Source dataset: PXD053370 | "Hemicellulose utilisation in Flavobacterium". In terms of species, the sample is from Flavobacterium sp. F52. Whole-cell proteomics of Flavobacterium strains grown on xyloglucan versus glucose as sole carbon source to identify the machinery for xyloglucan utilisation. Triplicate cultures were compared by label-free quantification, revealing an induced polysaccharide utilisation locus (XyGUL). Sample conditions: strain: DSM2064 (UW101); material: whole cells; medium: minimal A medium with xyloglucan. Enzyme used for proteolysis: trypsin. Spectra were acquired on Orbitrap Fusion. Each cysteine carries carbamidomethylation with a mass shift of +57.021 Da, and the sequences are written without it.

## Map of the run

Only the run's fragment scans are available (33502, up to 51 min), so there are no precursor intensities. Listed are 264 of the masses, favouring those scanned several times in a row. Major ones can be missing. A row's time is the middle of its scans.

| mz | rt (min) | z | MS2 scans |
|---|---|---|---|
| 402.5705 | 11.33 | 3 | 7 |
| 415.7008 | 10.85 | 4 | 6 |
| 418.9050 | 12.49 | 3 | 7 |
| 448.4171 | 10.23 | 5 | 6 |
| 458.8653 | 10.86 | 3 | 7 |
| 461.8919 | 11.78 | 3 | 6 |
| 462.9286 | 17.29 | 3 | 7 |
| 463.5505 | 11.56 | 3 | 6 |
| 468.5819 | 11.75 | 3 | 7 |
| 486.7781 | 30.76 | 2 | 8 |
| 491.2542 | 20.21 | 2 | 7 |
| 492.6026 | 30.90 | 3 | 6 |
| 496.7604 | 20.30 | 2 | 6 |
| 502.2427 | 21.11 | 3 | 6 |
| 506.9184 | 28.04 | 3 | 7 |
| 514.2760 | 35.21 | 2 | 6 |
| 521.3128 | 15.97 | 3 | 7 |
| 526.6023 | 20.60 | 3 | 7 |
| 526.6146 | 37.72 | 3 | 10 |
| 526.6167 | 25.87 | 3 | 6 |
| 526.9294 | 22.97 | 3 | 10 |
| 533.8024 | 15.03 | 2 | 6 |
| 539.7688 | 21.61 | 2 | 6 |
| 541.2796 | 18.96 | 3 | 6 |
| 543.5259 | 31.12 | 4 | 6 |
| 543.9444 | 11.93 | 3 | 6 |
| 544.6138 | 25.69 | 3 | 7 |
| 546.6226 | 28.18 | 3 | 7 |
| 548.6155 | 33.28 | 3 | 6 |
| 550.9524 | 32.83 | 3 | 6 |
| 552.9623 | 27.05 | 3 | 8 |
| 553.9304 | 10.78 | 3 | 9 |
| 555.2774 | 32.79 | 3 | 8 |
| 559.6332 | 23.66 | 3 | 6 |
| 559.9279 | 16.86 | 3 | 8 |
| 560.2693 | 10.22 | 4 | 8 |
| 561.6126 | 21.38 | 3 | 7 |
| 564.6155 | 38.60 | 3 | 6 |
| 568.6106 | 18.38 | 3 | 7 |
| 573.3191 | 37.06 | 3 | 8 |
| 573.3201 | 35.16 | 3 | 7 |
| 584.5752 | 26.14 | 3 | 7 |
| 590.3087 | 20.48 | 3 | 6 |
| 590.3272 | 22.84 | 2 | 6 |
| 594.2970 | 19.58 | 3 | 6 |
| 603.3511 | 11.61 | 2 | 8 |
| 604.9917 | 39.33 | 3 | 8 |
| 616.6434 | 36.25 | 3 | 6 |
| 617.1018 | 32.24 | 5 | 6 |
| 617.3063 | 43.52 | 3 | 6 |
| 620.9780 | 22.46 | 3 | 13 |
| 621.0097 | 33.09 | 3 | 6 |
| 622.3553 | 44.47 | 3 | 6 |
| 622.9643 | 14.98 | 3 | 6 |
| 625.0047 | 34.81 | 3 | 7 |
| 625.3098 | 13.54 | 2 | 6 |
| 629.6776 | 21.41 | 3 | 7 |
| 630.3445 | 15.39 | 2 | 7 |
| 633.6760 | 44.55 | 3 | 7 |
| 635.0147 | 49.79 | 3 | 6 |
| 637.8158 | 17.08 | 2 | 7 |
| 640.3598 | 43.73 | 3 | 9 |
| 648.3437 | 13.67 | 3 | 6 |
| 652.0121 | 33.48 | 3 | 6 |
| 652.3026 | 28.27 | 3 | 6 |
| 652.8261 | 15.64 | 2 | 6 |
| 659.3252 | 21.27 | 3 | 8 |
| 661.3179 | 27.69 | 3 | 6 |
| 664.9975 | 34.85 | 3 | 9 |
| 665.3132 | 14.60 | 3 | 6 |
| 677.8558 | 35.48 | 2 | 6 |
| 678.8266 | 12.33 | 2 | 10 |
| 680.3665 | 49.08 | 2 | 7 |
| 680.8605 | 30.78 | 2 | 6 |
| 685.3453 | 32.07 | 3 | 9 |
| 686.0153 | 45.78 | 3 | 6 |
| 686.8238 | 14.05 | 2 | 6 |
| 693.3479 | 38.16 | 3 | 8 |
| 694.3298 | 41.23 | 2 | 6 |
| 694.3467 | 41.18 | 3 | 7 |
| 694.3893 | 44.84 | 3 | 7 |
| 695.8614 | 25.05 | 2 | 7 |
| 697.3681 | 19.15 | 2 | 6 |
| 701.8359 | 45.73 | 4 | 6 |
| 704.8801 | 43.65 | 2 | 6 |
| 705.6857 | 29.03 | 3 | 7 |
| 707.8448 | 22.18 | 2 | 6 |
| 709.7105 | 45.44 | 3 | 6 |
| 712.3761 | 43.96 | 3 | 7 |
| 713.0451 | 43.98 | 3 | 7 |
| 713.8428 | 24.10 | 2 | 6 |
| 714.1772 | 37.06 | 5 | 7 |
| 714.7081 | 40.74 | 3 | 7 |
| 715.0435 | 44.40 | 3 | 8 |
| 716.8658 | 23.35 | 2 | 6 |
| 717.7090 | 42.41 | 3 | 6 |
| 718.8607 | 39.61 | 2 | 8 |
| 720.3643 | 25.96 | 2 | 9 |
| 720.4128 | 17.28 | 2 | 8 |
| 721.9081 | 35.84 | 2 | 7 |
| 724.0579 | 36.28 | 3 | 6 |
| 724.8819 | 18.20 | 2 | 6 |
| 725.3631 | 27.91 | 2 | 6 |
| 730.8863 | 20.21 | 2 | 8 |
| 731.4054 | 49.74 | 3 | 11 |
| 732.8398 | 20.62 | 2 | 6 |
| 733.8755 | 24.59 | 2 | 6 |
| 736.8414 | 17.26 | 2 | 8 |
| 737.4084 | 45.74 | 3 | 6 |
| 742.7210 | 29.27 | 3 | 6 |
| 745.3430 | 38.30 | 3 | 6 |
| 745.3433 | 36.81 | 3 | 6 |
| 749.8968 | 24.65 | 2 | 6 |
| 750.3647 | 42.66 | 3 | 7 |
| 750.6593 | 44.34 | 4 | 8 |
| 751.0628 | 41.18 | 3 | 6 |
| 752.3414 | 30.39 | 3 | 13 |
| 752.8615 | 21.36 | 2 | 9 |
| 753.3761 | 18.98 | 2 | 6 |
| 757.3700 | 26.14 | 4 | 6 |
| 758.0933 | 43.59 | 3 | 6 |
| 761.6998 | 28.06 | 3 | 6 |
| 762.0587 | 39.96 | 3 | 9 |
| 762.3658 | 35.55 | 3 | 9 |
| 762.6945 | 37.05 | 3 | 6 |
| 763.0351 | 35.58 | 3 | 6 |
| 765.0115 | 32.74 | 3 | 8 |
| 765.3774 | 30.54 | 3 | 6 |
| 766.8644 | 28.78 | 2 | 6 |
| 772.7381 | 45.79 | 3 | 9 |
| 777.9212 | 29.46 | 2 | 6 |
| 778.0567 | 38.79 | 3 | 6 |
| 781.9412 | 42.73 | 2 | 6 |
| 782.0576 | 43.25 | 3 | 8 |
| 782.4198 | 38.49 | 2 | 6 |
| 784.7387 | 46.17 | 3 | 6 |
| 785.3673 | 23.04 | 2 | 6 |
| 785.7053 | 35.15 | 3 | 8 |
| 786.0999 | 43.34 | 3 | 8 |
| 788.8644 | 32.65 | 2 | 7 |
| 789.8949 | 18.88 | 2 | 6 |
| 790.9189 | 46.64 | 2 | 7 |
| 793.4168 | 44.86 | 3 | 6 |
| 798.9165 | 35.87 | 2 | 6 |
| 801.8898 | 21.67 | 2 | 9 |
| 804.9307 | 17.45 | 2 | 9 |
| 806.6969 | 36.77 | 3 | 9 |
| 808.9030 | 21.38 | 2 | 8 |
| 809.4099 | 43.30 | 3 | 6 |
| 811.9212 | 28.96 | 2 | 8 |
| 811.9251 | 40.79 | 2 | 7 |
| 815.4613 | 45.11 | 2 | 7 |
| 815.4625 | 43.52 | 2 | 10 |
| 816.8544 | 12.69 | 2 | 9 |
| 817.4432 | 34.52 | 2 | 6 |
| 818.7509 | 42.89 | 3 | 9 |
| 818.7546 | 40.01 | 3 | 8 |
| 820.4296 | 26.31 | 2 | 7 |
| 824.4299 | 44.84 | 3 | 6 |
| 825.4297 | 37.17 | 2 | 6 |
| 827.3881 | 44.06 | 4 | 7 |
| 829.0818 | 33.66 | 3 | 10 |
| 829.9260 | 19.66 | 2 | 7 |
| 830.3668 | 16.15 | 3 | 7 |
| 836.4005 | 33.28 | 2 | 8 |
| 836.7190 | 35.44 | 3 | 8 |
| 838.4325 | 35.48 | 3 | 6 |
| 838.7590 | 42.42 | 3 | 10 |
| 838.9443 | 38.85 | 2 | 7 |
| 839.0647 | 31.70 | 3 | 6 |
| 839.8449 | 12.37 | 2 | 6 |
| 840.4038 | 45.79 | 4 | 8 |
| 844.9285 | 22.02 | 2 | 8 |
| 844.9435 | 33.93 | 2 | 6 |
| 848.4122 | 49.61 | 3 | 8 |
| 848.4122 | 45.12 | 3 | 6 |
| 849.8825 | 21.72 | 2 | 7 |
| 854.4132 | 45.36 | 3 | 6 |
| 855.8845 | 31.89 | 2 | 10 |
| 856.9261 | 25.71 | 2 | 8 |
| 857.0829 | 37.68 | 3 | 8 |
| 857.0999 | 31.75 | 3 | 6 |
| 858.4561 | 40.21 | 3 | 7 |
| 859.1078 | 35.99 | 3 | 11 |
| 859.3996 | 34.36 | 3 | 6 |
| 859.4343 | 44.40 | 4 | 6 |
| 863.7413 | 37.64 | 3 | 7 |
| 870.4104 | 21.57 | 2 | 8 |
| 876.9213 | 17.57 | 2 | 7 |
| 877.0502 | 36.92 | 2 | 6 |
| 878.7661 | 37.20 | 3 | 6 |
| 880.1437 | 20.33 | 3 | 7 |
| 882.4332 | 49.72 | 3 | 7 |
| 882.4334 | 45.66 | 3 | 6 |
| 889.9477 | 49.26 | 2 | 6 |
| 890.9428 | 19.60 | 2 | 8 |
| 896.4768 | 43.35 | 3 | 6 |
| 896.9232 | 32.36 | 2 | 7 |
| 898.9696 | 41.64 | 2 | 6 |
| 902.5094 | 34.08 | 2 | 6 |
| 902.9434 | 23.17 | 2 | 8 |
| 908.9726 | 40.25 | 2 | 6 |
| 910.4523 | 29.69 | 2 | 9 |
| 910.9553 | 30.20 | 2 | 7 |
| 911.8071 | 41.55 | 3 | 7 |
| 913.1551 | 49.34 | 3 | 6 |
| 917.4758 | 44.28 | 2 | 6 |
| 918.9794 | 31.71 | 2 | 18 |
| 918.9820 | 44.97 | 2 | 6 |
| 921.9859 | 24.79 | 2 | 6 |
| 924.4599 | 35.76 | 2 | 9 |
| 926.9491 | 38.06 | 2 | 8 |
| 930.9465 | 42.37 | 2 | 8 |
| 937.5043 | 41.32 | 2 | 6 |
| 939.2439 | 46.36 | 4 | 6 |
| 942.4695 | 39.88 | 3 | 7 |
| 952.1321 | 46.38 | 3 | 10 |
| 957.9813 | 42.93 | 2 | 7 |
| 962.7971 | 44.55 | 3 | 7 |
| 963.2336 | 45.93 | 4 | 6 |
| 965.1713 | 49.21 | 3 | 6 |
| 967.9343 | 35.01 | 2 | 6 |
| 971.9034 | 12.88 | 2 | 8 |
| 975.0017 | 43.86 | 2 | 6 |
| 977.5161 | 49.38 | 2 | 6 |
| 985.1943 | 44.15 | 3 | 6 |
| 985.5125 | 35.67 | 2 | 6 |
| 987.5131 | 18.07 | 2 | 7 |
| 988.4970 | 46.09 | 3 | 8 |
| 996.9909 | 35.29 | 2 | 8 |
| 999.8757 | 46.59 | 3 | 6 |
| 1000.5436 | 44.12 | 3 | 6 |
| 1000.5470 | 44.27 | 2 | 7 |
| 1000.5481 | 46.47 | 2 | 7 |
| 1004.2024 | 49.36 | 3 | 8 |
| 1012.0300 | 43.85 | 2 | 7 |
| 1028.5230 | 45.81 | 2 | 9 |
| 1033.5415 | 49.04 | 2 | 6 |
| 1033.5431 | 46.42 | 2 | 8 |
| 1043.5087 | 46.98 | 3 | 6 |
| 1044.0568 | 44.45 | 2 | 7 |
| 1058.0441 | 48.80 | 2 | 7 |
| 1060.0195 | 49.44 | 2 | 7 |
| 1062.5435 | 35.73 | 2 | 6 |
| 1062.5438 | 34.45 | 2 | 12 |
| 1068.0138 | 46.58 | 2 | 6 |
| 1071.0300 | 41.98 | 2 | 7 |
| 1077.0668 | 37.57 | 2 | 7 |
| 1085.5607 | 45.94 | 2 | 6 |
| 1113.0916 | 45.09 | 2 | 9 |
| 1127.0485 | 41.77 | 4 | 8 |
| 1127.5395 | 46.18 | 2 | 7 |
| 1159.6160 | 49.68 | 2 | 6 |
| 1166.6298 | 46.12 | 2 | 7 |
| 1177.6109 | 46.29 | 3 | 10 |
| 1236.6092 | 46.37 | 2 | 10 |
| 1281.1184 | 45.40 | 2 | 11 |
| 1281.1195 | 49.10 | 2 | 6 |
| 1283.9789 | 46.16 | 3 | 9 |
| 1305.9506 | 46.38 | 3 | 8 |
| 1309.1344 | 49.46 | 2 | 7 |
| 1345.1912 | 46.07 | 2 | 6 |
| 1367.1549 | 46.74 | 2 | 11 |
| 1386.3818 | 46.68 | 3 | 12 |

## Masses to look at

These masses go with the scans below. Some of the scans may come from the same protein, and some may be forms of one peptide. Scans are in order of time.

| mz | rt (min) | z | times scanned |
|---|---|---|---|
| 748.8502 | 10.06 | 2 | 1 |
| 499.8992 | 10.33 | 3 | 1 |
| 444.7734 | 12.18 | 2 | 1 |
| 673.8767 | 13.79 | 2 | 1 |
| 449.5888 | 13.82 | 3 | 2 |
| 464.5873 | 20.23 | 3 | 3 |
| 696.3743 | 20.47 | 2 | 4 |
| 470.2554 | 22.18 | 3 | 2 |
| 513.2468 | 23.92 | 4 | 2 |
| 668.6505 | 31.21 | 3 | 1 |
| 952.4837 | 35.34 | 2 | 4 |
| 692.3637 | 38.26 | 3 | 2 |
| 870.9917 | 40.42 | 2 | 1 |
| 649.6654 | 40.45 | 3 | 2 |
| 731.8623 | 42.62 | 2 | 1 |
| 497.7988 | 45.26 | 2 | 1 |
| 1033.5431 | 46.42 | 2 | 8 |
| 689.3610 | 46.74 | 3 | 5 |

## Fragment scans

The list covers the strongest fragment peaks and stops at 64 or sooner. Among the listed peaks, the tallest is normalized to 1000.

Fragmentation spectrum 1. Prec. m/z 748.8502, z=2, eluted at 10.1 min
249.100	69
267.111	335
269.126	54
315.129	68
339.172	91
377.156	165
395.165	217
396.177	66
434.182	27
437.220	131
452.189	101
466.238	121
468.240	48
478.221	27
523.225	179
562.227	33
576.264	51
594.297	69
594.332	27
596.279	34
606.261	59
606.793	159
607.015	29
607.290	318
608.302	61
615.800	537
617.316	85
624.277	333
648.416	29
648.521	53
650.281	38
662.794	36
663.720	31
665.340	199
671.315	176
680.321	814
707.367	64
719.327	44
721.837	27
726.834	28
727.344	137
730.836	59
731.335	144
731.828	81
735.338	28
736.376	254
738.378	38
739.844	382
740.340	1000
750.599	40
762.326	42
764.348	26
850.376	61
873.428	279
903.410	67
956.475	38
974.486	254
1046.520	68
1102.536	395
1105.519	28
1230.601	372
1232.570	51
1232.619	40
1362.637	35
Peak annotations: {"y4": 466.238, "y5": 594.297, "y6": 665.340, "y7": 736.376, "y8": 873.428, "y8^2": 437.220, "y9": 974.486, "y11": 1102.536, "y12": 1230.601, "y12^2": 615.800, "y13^2": 680.321, "b2": 267.111, "b3": 395.165, "b4": 452.189, "b5": 523.225, "b6": 624.277, "b9": 903.410, "y9-H2O": 956.475, "y12-H2O^2": 606.793, "y12-NH3^2": 607.290, "y13-H2O^2": 671.315, "b2-H2O": 249.100, "b3-H2O": 377.156, "b4-H2O": 434.182, "b6-H2O": 606.261, "a6": 596.279, "prec-H2O^2": 739.844, "prec-NH3^2": 740.340, "internal EQG": 315.129}
Hits:
- HEQGATHAAQGYAR, 99%
From: Acetolactate synthase (NU08_2231, A0A444VYF4, Flavobacterium anhuiense)

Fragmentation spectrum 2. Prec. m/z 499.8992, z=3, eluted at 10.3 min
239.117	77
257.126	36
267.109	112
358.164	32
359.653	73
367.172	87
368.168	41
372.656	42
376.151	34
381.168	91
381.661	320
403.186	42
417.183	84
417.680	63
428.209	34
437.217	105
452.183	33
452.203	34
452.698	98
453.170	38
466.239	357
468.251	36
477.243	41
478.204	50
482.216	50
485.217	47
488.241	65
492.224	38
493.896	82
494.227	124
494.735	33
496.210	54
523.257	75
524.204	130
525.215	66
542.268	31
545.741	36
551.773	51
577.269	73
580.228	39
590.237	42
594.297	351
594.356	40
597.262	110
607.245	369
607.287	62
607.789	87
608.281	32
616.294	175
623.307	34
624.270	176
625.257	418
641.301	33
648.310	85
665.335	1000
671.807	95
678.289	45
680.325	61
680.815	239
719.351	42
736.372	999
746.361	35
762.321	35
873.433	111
Relative to scan 1, this peptide measures about 0.99 Da heavier. Recurring here: scan 1's b2, y4, y5, y6, y7, y8 and y8^2. Shifted by that mass, divided by the ion's charge: scan 1's b4 to 453.170, b5 to 524.204, b6 to 625.257, y12^2 to 616.294, y13^2 to 680.815.
Peak annotations: {"y4": 466.239, "y5": 594.297, "y6": 665.335, "y7": 736.372, "y8": 873.433, "y8^2": 437.217, "y10^2": 523.257, "y11^2": 551.773, "y12^2": 616.294, "y13^2": 680.815, "b2": 267.109, "b4": 453.170, "b5": 524.204, "b6": 625.257, "b7": 762.321, "b7^2": 381.661, "b8^2": 417.183, "b9^2": 452.698, "y5-NH3": 577.269, "y6-NH3": 648.310, "y7-NH3": 719.351, "y12-H2O^2": 607.287, "y12-NH3^2": 607.789, "y13-H2O^2": 671.807, "b6-H2O": 607.245, "b7-H2O^2": 372.656, "a2": 239.117, "a6": 597.262, "prec-H2O^3": 493.896, "prec-NH3^3": 494.227, "internal AQG": 257.126, "internal GATH": 367.172}
Hits:
- HEQ(deam)GATHAAQGYAR, 99%
From: Acetolactate synthase (NU08_2231, A0A444VYF4, Flavobacterium anhuiense)

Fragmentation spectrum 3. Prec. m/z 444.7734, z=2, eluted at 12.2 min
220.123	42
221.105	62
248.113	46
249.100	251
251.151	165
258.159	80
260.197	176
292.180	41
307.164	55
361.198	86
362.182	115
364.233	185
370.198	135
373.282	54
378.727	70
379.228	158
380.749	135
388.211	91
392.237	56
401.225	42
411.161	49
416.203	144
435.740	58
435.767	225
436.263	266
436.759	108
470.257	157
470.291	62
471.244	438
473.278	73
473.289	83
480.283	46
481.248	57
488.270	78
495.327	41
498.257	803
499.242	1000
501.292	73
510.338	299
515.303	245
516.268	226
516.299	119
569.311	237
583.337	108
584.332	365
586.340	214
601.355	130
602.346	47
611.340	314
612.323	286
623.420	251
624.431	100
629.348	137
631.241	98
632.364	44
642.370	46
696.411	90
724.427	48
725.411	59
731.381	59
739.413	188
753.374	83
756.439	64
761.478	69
Peak annotations: {"y2": 260.197, "y3": 373.282, "y4": 510.338, "y5": 623.420, "y6^2": 380.749, "b4": 516.268, "b5": 629.348, "b2-H2O": 248.113, "b2-NH3": 249.100, "b3-H2O": 361.198, "b3-NH3": 362.182, "b4-H2O": 498.257, "b4-NH3": 499.242, "b5-H2O": 611.340, "b5-NH3": 612.323, "b6-H2O": 724.427, "b6-NH3": 725.411, "a4": 488.270, "a5": 601.355, "prec-H2O^2": 435.767, "prec-NH3^2": 436.263, "internal HL": 251.151, "internal LHI": 364.233, "internal HLH": 388.211, "internal HLHI": 501.292}
Hits:
- QHLHIIK, 99%

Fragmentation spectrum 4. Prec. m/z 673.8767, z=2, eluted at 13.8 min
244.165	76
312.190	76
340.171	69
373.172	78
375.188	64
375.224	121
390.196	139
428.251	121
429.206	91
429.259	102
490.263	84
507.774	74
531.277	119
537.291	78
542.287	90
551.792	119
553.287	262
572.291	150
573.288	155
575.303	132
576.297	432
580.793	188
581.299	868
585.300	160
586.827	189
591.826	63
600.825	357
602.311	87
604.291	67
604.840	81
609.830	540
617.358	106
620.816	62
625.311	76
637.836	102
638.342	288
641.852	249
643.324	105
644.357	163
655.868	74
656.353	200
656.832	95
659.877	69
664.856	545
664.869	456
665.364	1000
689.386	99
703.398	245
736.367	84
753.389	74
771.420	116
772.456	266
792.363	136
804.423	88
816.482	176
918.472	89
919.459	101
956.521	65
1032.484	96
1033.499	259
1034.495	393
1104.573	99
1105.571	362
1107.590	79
Peak annotations: {"y3": 375.224, "y5": 575.303, "y6": 703.398, "y7": 816.482, "y10": 1105.571, "y10^2": 553.287, "y11^2": 609.830, "b5": 531.277, "b6": 644.357, "b7": 772.456, "b11^2": 600.825, "b3-NH3": 312.190, "b10-H2O^2": 542.287, "b11-H2O^2": 591.826, "prec-H2O^2": 664.869, "prec-NH3^2": 665.364}
Hits:
- KLSSDLKAEEVK, 99%
From: Corrinoid adenosyltransferase (yvqK, A0AAC9D120, Flavobacterium anhuiense)
Another precursor seems to contribute: ALKDNNISVNEK (2+), giving y3 390.196, b4 428.251, y5 576.297, y6 689.386

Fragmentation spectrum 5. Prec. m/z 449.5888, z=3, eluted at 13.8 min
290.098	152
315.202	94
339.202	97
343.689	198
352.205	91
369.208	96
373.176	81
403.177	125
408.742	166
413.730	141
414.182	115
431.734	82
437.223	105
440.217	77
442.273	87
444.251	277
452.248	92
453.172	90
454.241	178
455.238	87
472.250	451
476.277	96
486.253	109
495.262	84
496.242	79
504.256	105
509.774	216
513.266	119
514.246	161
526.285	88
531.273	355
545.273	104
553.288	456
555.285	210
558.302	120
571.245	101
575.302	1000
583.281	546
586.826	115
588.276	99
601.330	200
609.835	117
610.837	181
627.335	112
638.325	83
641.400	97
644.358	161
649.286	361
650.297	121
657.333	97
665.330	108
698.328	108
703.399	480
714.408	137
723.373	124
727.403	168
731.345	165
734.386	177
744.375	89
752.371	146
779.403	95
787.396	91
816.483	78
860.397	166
The same neutral mass as scan 4, in a different charge state and at about the same time. Shared peaks include scan 4's b5, b6, y5, y6, y7, y10^2 and y11^2.
Peak annotations: {"y5": 575.302, "y6": 703.399, "y6^2": 352.205, "y7": 816.483, "y7^2": 408.742, "y9^2": 509.774, "y10^2": 553.288, "y11^2": 609.835, "b5": 531.273, "b6": 644.358, "y4-H2O": 486.253, "y6-NH3^2": 343.689, "y11-NH3^2": 601.330, "b5-H2O": 513.266, "b5-NH3": 514.246, "b6-NH3": 627.335, "b8-NH3^2": 413.730, "internal SSD": 290.098}
Hits:
- KLSSDLKAEEVK, 99%
From: Corrinoid adenosyltransferase (yvqK, A0AAC9D120, Flavobacterium anhuiense)

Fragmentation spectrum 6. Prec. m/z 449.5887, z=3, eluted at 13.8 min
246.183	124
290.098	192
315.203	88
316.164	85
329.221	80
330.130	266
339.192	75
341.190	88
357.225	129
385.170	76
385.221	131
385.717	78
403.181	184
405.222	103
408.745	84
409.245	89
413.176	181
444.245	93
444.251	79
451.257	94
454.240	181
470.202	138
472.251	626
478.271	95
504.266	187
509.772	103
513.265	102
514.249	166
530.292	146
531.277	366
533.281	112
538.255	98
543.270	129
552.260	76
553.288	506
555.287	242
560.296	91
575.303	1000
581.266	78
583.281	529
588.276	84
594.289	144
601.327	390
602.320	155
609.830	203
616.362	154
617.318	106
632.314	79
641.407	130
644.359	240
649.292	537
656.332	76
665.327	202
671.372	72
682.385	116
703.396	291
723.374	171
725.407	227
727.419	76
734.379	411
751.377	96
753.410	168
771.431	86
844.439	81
Same precursor as scan 5 and at about the same time. Shared peaks include that scan's b5, b6, y5, y6, y7^2, y9^2, y10^2 and y11^2.
Peak annotations: {"y2": 246.183, "y4": 504.266, "y5": 575.303, "y6": 703.396, "y7^2": 408.745, "y9^2": 509.772, "y10^2": 553.288, "y11^2": 609.830, "b3": 329.221, "b5": 531.277, "b6": 644.359, "b5-H2O": 513.265, "b5-NH3": 514.249, "a6": 616.362, "internal SSD": 290.098, "internal AEE": 330.130, "internal LSSD": 403.181, "internal SDLK": 444.245, "y7^2 isotope": 409.245}
Hits:
- KLSSDLKAEEVK, 99%
From: Corrinoid adenosyltransferase (yvqK, A0AAC9D120, Flavobacterium anhuiense)

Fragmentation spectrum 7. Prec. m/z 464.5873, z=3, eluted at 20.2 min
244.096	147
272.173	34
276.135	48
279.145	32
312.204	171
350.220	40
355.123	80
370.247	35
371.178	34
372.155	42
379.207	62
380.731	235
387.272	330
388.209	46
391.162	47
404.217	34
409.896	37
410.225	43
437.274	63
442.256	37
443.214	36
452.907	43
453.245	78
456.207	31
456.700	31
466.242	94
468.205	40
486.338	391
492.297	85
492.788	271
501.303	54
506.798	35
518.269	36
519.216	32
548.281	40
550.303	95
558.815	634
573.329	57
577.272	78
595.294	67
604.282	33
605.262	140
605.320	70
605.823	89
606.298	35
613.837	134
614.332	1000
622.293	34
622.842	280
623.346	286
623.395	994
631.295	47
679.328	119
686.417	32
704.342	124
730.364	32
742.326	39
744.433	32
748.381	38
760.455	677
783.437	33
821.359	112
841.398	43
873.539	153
Peak annotations: {"y3": 387.272, "y4": 486.338, "y5": 623.395, "y5^2": 312.204, "y6": 760.455, "y6^2": 380.731, "y7": 873.539, "y7^2": 437.274, "y8^2": 501.303, "y9^2": 558.815, "y10^2": 622.842, "b2": 276.135, "b3": 391.162, "b4": 519.216, "y3-NH3": 370.247, "y8-NH3^2": 492.788, "y9-NH3^2": 550.303, "y10-H2O^2": 613.837, "y10-NH3^2": 614.332, "internal HVL": 350.220, "internal QLH": 379.207, "internal LHH": 388.209, "y10^2 isotope": 623.346}
Hits:
- FQDQLHHVLVR, 99%
From: Acetolactate synthase (NU08_2231, A0A444VYF4, Flavobacterium anhuiense)

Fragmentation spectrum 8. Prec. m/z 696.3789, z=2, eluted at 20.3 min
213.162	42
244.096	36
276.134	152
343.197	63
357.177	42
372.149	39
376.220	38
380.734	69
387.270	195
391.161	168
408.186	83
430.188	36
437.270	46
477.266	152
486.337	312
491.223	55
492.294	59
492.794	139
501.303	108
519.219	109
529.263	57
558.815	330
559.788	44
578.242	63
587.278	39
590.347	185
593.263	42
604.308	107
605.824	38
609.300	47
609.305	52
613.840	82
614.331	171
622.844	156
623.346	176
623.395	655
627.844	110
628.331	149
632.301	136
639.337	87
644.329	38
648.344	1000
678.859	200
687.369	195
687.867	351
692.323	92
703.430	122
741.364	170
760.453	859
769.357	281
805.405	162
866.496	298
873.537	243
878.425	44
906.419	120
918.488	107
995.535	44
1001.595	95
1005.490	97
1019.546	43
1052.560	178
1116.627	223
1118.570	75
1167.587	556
Same neutral mass as scan 7, at another charge and at about the same time. Shared peaks include that scan's y5, y6, y6^2, y7, y7^2, y8^2, y9^2 and y10^2.
Peak annotations: {"y3": 387.270, "y4": 486.337, "y5": 623.395, "y6": 760.453, "y6^2": 380.734, "y7": 873.537, "y7^2": 437.270, "y8": 1001.595, "y8^2": 501.303, "y9": 1116.627, "y9^2": 558.815, "y10^2": 622.844, "b2": 276.134, "b3": 391.161, "b4": 519.219, "b5": 632.301, "b6": 769.357, "b7": 906.419, "b8": 1005.490, "b9": 1118.570, "b9^2": 559.788, "y8-NH3^2": 492.794, "y10-H2O^2": 613.840, "y10-NH3^2": 614.331, "a4": 491.223, "a5": 604.308, "a6": 741.364, "a7": 878.425, "prec-H2O^2": 687.369, "prec-NH3^2": 687.867, "internal DQL": 357.177, "internal QDQ": 372.149, "y10^2 isotope": 623.346}
Hits:
- FQDQLHHVLVR, 99%
From: Acetolactate synthase (NU08_2231, A0A444VYF4, Flavobacterium anhuiense)

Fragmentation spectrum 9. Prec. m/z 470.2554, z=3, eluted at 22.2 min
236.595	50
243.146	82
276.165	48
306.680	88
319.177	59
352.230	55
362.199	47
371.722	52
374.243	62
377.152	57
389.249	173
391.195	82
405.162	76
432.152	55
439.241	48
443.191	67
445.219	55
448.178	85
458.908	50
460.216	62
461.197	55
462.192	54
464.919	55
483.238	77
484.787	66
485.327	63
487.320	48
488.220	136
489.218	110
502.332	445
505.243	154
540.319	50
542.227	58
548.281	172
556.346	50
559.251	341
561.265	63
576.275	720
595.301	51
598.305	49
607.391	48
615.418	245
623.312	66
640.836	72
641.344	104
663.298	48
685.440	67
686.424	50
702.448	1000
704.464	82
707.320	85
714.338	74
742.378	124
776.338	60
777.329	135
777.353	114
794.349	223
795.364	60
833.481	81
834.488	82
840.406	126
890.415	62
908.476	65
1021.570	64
Peak annotations: {"y3": 389.249, "y4": 502.332, "y5": 615.418, "y6": 702.448, "y7": 833.481, "y11^2": 640.836, "b2": 276.165, "b3": 391.195, "b4": 505.243, "b5": 576.275, "b6": 707.320, "b7": 794.349, "b4-NH3": 488.220, "b5-NH3": 559.251, "b7-H2O": 776.338, "b7-NH3": 777.329, "b8-NH3": 890.415, "b8-H2O^2": 445.219, "b11-NH3^2": 623.312, "a5": 548.281, "internal NK": 243.146, "internal DNAM": 432.152, "internal FDNA": 448.178, "y11^2 isotope": 641.344, "y7 isotope": 834.488}
Hits:
- KFDNAMSIINKK, 99%

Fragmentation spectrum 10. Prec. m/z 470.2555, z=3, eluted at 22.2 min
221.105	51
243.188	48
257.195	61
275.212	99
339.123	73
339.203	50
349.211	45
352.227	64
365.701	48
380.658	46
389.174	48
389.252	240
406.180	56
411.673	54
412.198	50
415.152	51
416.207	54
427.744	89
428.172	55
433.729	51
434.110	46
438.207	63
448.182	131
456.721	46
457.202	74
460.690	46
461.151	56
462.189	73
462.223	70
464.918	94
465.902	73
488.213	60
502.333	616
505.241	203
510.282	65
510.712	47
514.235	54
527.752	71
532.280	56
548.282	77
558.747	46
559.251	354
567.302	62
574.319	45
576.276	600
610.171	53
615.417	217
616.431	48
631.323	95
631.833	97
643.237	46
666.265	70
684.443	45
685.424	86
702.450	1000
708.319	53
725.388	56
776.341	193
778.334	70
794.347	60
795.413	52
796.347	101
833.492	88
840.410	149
The same precursor as scan 9 and at about the same time. Recurring here: scan 9's b4, b5, b7, y3, y4, y5, y6 and y7.
Peak annotations: {"y2": 275.212, "y3": 389.252, "y4": 502.333, "y5": 615.417, "y6": 702.450, "y7": 833.492, "y10^2": 567.302, "b4": 505.241, "b5": 576.276, "b7": 794.347, "b11^2": 631.833, "y2-H2O": 257.195, "y6-H2O": 684.443, "y6-NH3": 685.424, "b4-NH3": 488.213, "b5-NH3": 559.251, "b7-H2O": 776.341, "a5": 548.282, "internal FDNA": 448.182}
Hits:
- KFDNAMSIINKK, 99%

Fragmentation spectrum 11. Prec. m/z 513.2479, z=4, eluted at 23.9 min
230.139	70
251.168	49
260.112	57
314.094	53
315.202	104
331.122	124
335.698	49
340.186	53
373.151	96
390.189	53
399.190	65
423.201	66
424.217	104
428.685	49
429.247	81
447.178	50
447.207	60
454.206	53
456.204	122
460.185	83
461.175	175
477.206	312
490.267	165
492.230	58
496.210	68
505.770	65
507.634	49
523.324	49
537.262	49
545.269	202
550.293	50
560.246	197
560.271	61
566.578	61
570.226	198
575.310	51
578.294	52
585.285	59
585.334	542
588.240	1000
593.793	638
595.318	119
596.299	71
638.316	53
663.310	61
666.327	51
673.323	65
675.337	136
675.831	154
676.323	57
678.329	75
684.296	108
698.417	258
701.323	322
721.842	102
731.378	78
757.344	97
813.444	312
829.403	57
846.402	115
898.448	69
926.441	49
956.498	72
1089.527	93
Peak annotations: nothing assigned
Hits: no reliable match

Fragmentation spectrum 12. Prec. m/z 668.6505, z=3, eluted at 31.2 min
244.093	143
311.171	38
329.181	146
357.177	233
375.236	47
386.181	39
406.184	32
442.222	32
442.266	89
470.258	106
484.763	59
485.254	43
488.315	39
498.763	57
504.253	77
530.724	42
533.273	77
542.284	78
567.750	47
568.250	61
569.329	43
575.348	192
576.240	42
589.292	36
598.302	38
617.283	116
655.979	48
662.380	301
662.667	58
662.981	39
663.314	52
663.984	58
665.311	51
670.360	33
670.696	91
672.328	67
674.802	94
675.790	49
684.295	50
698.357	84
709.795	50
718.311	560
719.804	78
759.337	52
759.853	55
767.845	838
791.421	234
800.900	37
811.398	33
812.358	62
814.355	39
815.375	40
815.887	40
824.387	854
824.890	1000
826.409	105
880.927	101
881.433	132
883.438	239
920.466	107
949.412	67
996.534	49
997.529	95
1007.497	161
Peak annotations: {"y3": 406.184, "y5": 684.295, "y6": 812.358, "y7": 949.412, "y9^2": 567.750, "y10^2": 617.283, "y11^2": 674.802, "y12^2": 718.311, "y13^2": 767.845, "y14^2": 824.387, "y15^2": 880.927, "b3": 244.093, "b4": 357.177, "b5": 470.258, "b6": 569.329, "y8-NH3^2": 530.724, "y12-NH3^2": 709.795, "y13-NH3^2": 759.337, "y14-H2O^2": 815.375, "y14-NH3^2": 815.887, "b16-H2O^2": 826.409, "a4": 329.181, "a5": 442.266, "prec-NH3^3": 662.981, "y9^2 isotope": 568.250, "prec-NH3^3 isotope": 663.314, "y14^2 isotope": 824.890, "y15^2 isotope": 881.433}
Hits:
- GDAIIVSDVGQHQMFACR, 99%
From: Acetolactate synthase (NU08_2231, A0A444VYF4, Flavobacterium anhuiense)
Another precursor seems to contribute: TFHVGGVAGGISEESSIVTR (3+), giving y3 375.236, b3 386.181, b4 485.254, y4 488.315, y5 575.348, y6 662.380, b7 698.357, y7 791.421, b10 883.438, y8 920.466, y9 1007.497

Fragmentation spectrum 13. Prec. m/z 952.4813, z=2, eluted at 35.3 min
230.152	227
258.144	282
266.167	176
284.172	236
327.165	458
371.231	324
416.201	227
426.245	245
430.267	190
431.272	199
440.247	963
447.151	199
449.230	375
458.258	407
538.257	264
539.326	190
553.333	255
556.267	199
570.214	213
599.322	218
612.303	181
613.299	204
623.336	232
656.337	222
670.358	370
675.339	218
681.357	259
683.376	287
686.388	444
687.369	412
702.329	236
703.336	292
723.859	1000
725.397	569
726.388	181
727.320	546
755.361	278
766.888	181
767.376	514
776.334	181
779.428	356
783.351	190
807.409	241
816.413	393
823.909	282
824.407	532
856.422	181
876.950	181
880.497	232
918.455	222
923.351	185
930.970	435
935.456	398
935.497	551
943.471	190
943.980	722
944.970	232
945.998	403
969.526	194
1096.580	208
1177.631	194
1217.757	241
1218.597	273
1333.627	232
Peak annotations: {"y4": 449.230, "y5": 612.303, "y6": 727.320, "y10": 1218.597, "y11": 1333.627, "y12^2": 723.859, "y13^2": 767.376, "y14^2": 823.909, "b3": 258.144, "b4": 371.231, "b5": 458.258, "b11": 1177.631, "b5-H2O": 440.247, "b6-H2O": 553.333, "b9-H2O": 918.455, "a3": 230.152, "a5": 430.267, "prec-H2O^2": 943.471, "prec-NH3^2": 943.980, "y14^2 isotope": 824.407}
Hits:
- SGLISLDYSIKDYSNTK, 99%

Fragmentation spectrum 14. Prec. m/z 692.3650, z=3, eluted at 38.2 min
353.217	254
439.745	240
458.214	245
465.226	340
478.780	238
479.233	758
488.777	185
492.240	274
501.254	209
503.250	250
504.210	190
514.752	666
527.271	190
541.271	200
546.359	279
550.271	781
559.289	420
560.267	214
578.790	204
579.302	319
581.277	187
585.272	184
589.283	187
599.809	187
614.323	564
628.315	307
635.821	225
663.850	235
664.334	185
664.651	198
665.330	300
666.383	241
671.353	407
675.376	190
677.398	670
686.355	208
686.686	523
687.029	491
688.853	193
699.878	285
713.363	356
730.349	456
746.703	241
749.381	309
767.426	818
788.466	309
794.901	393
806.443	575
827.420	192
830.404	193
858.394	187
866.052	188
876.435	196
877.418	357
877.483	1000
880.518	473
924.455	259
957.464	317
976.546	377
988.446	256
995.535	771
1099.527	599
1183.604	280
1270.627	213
Peak annotations: nothing assigned
Hits: unidentified
A peptide near this m/z would explain some peaks: ISGMDITFVTTAK (2+), giving b5 504.210, y6 666.383, y7 767.426, y8 880.518, y9 995.535, y11 1183.604, y12 1270.627

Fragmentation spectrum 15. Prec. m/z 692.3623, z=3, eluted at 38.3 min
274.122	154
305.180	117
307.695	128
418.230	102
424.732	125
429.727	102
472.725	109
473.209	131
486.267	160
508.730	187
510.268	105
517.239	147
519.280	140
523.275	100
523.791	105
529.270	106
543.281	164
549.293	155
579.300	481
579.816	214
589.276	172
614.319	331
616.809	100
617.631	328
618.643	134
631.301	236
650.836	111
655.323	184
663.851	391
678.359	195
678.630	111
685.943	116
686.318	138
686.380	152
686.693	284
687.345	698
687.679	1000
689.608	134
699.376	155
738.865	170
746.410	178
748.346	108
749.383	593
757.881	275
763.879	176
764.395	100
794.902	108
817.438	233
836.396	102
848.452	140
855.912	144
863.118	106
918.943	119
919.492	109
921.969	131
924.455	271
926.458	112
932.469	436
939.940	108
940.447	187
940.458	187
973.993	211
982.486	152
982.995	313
Peak annotations: {"y3": 305.180, "y6": 678.359, "y7": 749.383, "y8": 848.452, "y8^2": 424.732, "y9": 919.492, "y17^2": 924.455, "y18^2": 973.993, "b9^2": 543.281, "b11^2": 614.319, "b12^2": 663.851, "b13^2": 699.376, "b14^2": 763.879, "prec-NH3^3": 686.693}
Hits:
- KVTQREDLDAAVAEMLASK, 99%
From: Acetolactate synthase (NU08_2231, A0A444VYF4, Flavobacterium anhuiense)

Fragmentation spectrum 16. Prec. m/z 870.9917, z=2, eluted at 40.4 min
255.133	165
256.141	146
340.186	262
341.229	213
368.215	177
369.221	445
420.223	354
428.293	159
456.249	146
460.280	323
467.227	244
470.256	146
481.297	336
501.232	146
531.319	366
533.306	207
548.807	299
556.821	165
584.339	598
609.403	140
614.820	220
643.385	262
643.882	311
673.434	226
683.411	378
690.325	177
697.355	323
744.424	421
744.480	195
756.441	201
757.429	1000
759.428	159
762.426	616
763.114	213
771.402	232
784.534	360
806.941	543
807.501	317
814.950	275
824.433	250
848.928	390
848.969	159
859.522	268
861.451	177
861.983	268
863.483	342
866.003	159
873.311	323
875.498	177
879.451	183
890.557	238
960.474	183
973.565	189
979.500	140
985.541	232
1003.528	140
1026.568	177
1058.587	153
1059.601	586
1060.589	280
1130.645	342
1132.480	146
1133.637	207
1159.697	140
Peak annotations: {"y11": 1058.587, "y13^2": 643.385, "y15^2": 757.429, "b4": 456.249, "b5": 584.339, "b6": 683.411, "b11^2": 548.807, "b15^2": 762.426, "prec-H2O^2": 861.983, "y13^2 isotope": 643.882}
Hits:
- LNLDKVAEAAALINSAK, 90%
From: Acetolactate synthase (NU08_2231, A0A444VYF4, Flavobacterium anhuiense)

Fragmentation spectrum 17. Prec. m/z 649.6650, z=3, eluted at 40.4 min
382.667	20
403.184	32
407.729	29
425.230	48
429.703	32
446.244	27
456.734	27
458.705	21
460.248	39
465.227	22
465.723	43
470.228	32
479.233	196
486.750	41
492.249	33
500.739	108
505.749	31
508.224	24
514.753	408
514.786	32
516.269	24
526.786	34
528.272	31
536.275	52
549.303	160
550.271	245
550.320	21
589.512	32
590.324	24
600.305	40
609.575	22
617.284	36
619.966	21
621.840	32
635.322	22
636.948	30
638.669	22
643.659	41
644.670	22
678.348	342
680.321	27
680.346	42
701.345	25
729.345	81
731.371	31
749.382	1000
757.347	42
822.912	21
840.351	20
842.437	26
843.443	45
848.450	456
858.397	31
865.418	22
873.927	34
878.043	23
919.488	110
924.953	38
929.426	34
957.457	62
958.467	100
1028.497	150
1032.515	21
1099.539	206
Compared with scan 15, this peptide measures about 128.09 Da lighter. The peaks in common include that scan's y6, y7, y8 and y9. Shifted by that mass, divided by the ion's charge: that scan's b9^2 to 479.233 (b8^2 here), b11^2 to 550.271 (b10^2 here), b13^2 to 635.322 (b12^2 here).
Peak annotations: {"y5": 549.303, "y6": 678.348, "y7": 749.382, "y8": 848.450, "y9": 919.488, "y9^2": 460.248, "y16^2": 873.927, "b6": 729.345, "b7": 842.437, "b8": 957.457, "b8^2": 479.233, "b9": 1028.497, "b9^2": 514.753, "b10": 1099.539, "b10^2": 550.271, "b12^2": 635.322, "y7-H2O": 731.371, "y16-NH3^2": 865.418, "b8-H2O^2": 470.228, "b9-H2O^2": 505.749, "prec-H2O^3": 643.659}
Hits:
- VTQREDLDAAVAEMLASK, 99%
From: Acetolactate synthase (NU08_2231, A0A444VYF4, Flavobacterium anhuiense)

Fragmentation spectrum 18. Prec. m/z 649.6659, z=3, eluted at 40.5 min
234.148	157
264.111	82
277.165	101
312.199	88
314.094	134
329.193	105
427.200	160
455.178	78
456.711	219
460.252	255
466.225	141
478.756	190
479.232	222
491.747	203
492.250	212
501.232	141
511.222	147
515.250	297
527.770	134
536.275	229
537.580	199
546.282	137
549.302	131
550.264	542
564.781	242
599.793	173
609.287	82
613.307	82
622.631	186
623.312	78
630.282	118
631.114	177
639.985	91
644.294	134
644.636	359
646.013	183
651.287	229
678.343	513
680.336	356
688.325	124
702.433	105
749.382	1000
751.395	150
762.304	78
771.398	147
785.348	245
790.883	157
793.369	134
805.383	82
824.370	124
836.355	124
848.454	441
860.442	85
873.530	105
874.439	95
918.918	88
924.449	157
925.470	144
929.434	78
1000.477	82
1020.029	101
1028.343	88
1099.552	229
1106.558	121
Same precursor as scan 17 and at about the same time. Shared peaks include that scan's b8^2, b10, b10^2, y5, y6, y7, y8 and y9^2.
Peak annotations: {"y2": 234.148, "y5": 549.302, "y6": 678.343, "y7": 749.382, "y8": 848.454, "y9^2": 460.252, "y17^2": 924.449, "b8^2": 479.232, "b10": 1099.552, "b10^2": 550.264, "b11^2": 599.793, "internal TQRE": 515.250}
Hits:
- VTQREDLDAAVAEMLASK, 90%
From: Acetolactate synthase (NU08_2231, A0A444VYF4, Flavobacterium anhuiense)

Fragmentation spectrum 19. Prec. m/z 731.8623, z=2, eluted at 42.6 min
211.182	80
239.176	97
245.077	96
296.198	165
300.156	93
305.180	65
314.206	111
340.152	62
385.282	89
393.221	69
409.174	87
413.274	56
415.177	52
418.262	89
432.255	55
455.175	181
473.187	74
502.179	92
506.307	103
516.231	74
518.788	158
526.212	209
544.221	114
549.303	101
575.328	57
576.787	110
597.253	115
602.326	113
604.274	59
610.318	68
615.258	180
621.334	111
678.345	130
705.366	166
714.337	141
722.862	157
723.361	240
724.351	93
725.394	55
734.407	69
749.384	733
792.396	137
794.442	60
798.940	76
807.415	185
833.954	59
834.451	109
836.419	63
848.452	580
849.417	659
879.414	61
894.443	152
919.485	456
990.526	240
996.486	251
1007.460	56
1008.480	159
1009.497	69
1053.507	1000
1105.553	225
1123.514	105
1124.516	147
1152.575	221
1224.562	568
Compared with scan 17, the neutral mass is about 484.26 Da lighter. Recurring here: that scan's y5, y6, y7, y8 and y9. Moved by the same mass: that scan's b6 to 245.077 (b2 here), b8 to 473.187 (b4 here), b9 to 544.221 (b5 here).
Peak annotations: {"y3": 305.180, "y4": 418.262, "y5": 549.303, "y6": 678.345, "y7": 749.384, "y8": 848.452, "y9": 919.485, "y10": 990.526, "y11": 1105.553, "b2": 245.077, "b4": 473.187, "b5": 544.221, "b6": 615.258, "b7": 714.337, "b3-H2O": 340.152, "b4-H2O": 455.175, "b5-H2O": 526.212, "b6-H2O": 597.253, "a5": 516.231, "prec-H2O^2": 722.862, "internal LDA": 300.156, "internal DLDA": 415.177, "prec-H2O^2 isotope": 723.361}
Hits:
- EDLDAAVAEMLASK, 90%
From: Acetolactate synthase (NU08_2231, A0A444VYF4, Flavobacterium anhuiense)

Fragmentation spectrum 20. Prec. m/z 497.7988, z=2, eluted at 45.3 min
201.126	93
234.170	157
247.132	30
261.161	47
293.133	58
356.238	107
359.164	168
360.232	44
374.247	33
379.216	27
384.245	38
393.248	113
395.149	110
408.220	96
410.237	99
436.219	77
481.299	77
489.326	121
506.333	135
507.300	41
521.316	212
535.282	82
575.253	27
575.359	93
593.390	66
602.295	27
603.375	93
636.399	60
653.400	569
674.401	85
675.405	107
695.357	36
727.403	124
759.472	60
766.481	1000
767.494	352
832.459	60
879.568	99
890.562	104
Peak annotations: {"y3": 393.248, "y4": 506.333, "y5": 653.400, "y6": 766.481, "y7": 879.568, "internal LF": 261.161}
Hits:
- DLLFLFVK, 99%
From: Transport permease protein (SAMN02927916_3636, A0ABY0LZV2, Flavobacterium anhuiense)

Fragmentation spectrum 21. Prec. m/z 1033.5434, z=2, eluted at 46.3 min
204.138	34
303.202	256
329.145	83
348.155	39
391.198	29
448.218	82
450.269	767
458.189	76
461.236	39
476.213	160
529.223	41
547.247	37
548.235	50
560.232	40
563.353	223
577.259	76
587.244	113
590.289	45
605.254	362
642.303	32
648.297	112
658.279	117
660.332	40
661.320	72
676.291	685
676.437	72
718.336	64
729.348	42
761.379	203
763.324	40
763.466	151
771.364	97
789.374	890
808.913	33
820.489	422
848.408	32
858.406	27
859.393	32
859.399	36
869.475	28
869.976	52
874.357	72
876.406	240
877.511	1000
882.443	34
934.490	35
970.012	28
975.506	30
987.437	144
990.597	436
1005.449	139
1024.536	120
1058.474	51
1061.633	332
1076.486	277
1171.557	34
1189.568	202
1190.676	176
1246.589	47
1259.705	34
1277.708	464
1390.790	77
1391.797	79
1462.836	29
Peak annotations: {"y3": 303.202, "y4": 450.269, "y5": 563.353, "y6": 676.437, "y7": 763.466, "y8": 820.489, "y9": 877.511, "y10": 990.597, "y11": 1061.633, "y12": 1190.676, "y13": 1277.708, "y14": 1390.790, "y17^2": 869.475, "b4": 329.145, "b5": 476.213, "b6": 605.254, "b7": 676.291, "b8": 789.374, "b9": 876.406, "b10": 1005.449, "b11": 1076.486, "b12": 1189.568, "b13": 1246.589, "y13-H2O": 1259.705, "b6-H2O": 587.244, "b7-H2O": 658.279, "b8-H2O": 771.364, "b10-H2O": 987.437, "b11-H2O": 1058.474, "b12-H2O": 1171.557, "a5": 448.218, "a6": 577.259, "a7": 648.297, "a8": 761.379, "a9": 848.408, "prec-H2O^2": 1024.536, "internal AEF": 348.155, "internal FEAI": 461.236, "y17^2 isotope": 869.976, "y14 isotope": 1391.797}
Hits:
- GAAEFEAISEALGGSLIFVGK, 99%

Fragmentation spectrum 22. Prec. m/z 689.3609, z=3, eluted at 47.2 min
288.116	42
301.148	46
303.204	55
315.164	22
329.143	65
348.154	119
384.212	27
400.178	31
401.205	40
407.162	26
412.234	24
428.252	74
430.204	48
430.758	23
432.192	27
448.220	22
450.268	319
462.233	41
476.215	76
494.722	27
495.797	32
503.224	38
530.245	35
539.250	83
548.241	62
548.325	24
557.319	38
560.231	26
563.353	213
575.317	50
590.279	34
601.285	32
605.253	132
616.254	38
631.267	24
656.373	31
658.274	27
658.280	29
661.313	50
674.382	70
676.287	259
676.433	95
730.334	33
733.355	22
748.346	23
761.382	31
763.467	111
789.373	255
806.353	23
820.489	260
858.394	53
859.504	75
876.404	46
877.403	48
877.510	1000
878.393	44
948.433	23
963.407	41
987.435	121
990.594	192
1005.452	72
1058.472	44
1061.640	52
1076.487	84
Same neutral mass as scan 21, in a different charge state. Recurring here: scan 21's y3, y4, y5, y6, y7, y8, y9 and y10.
Peak annotations: {"y3": 303.204, "y4": 450.268, "y5": 563.353, "y6": 676.433, "y7": 763.467, "y8": 820.489, "y9": 877.510, "y10": 990.594, "y10^2": 495.797, "b4": 329.143, "b5": 476.215, "b6": 605.253, "b7": 676.287, "b8": 789.373, "b9": 876.404, "b10": 1005.452, "b11": 1076.487, "y9-H2O": 859.504, "b7-H2O": 658.280, "b9-H2O": 858.394, "b10-H2O": 987.435, "b11-H2O": 1058.472, "a4": 301.148, "a5": 448.220, "a8": 761.382, "internal SEA": 288.116, "internal LGGS": 315.164, "internal AEF": 348.154, "b9 isotope": 877.403}
Hits:
- GAAEFEAISEALGGSLIFVGK, 99%

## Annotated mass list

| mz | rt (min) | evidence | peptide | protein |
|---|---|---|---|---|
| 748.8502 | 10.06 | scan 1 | HEQGATHAAQGYAR | Acetolactate synthase (A0A444VYF4) |
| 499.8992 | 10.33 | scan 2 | HEQ(deam)GATHAAQGYAR | Acetolactate synthase (A0A444VYF4) |
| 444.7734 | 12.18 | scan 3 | QHLHIIK | - |
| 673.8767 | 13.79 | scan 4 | KLSSDLKAEEVK | yvqK |
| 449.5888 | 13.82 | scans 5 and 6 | KLSSDLKAEEVK | yvqK |
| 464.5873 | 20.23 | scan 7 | FQDQLHHVLVR | Acetolactate synthase (A0A444VYF4) |
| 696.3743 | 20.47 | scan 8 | FQDQLHHVLVR | Acetolactate synthase (A0A444VYF4) |
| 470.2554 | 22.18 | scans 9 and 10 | KFDNAMSIINKK | - |
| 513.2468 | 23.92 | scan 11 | unassigned | - |
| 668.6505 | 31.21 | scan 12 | GDAIIVSDVGQHQMFACR | Acetolactate synthase (A0A444VYF4) |
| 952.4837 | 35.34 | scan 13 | SGLISLDYSIKDYSNTK | - |
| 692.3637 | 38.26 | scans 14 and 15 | KVTQREDLDAAVAEMLASK | Acetolactate synthase (A0A444VYF4) |
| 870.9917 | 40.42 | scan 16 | LNLDKVAEAAALINSAK | Acetolactate synthase (A0A444VYF4) |
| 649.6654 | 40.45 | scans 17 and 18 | VTQREDLDAAVAEMLASK | Acetolactate synthase (A0A444VYF4) |
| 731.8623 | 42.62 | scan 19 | EDLDAAVAEMLASK | Acetolactate synthase (A0A444VYF4) |
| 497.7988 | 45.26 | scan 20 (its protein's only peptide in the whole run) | DLLFLFVK | Transport permease protein (A0ABY0LZV2) (rests on one peptide) |
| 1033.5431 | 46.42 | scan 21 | GAAEFEAISEALGGSLIFVGK | - |
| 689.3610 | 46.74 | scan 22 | GAAEFEAISEALGGSLIFVGK | - |

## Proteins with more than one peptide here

- Scans 1, 2, 7, 8, 12, 15, 16, 17, 18 and 19: 7 peptides of Acetolactate synthase (NU08_2231, A0A444VYF4, Flavobacterium anhuiense). These scans cover residues 39-63, 189-205, 384-401 and 513-531 of its 562 residues.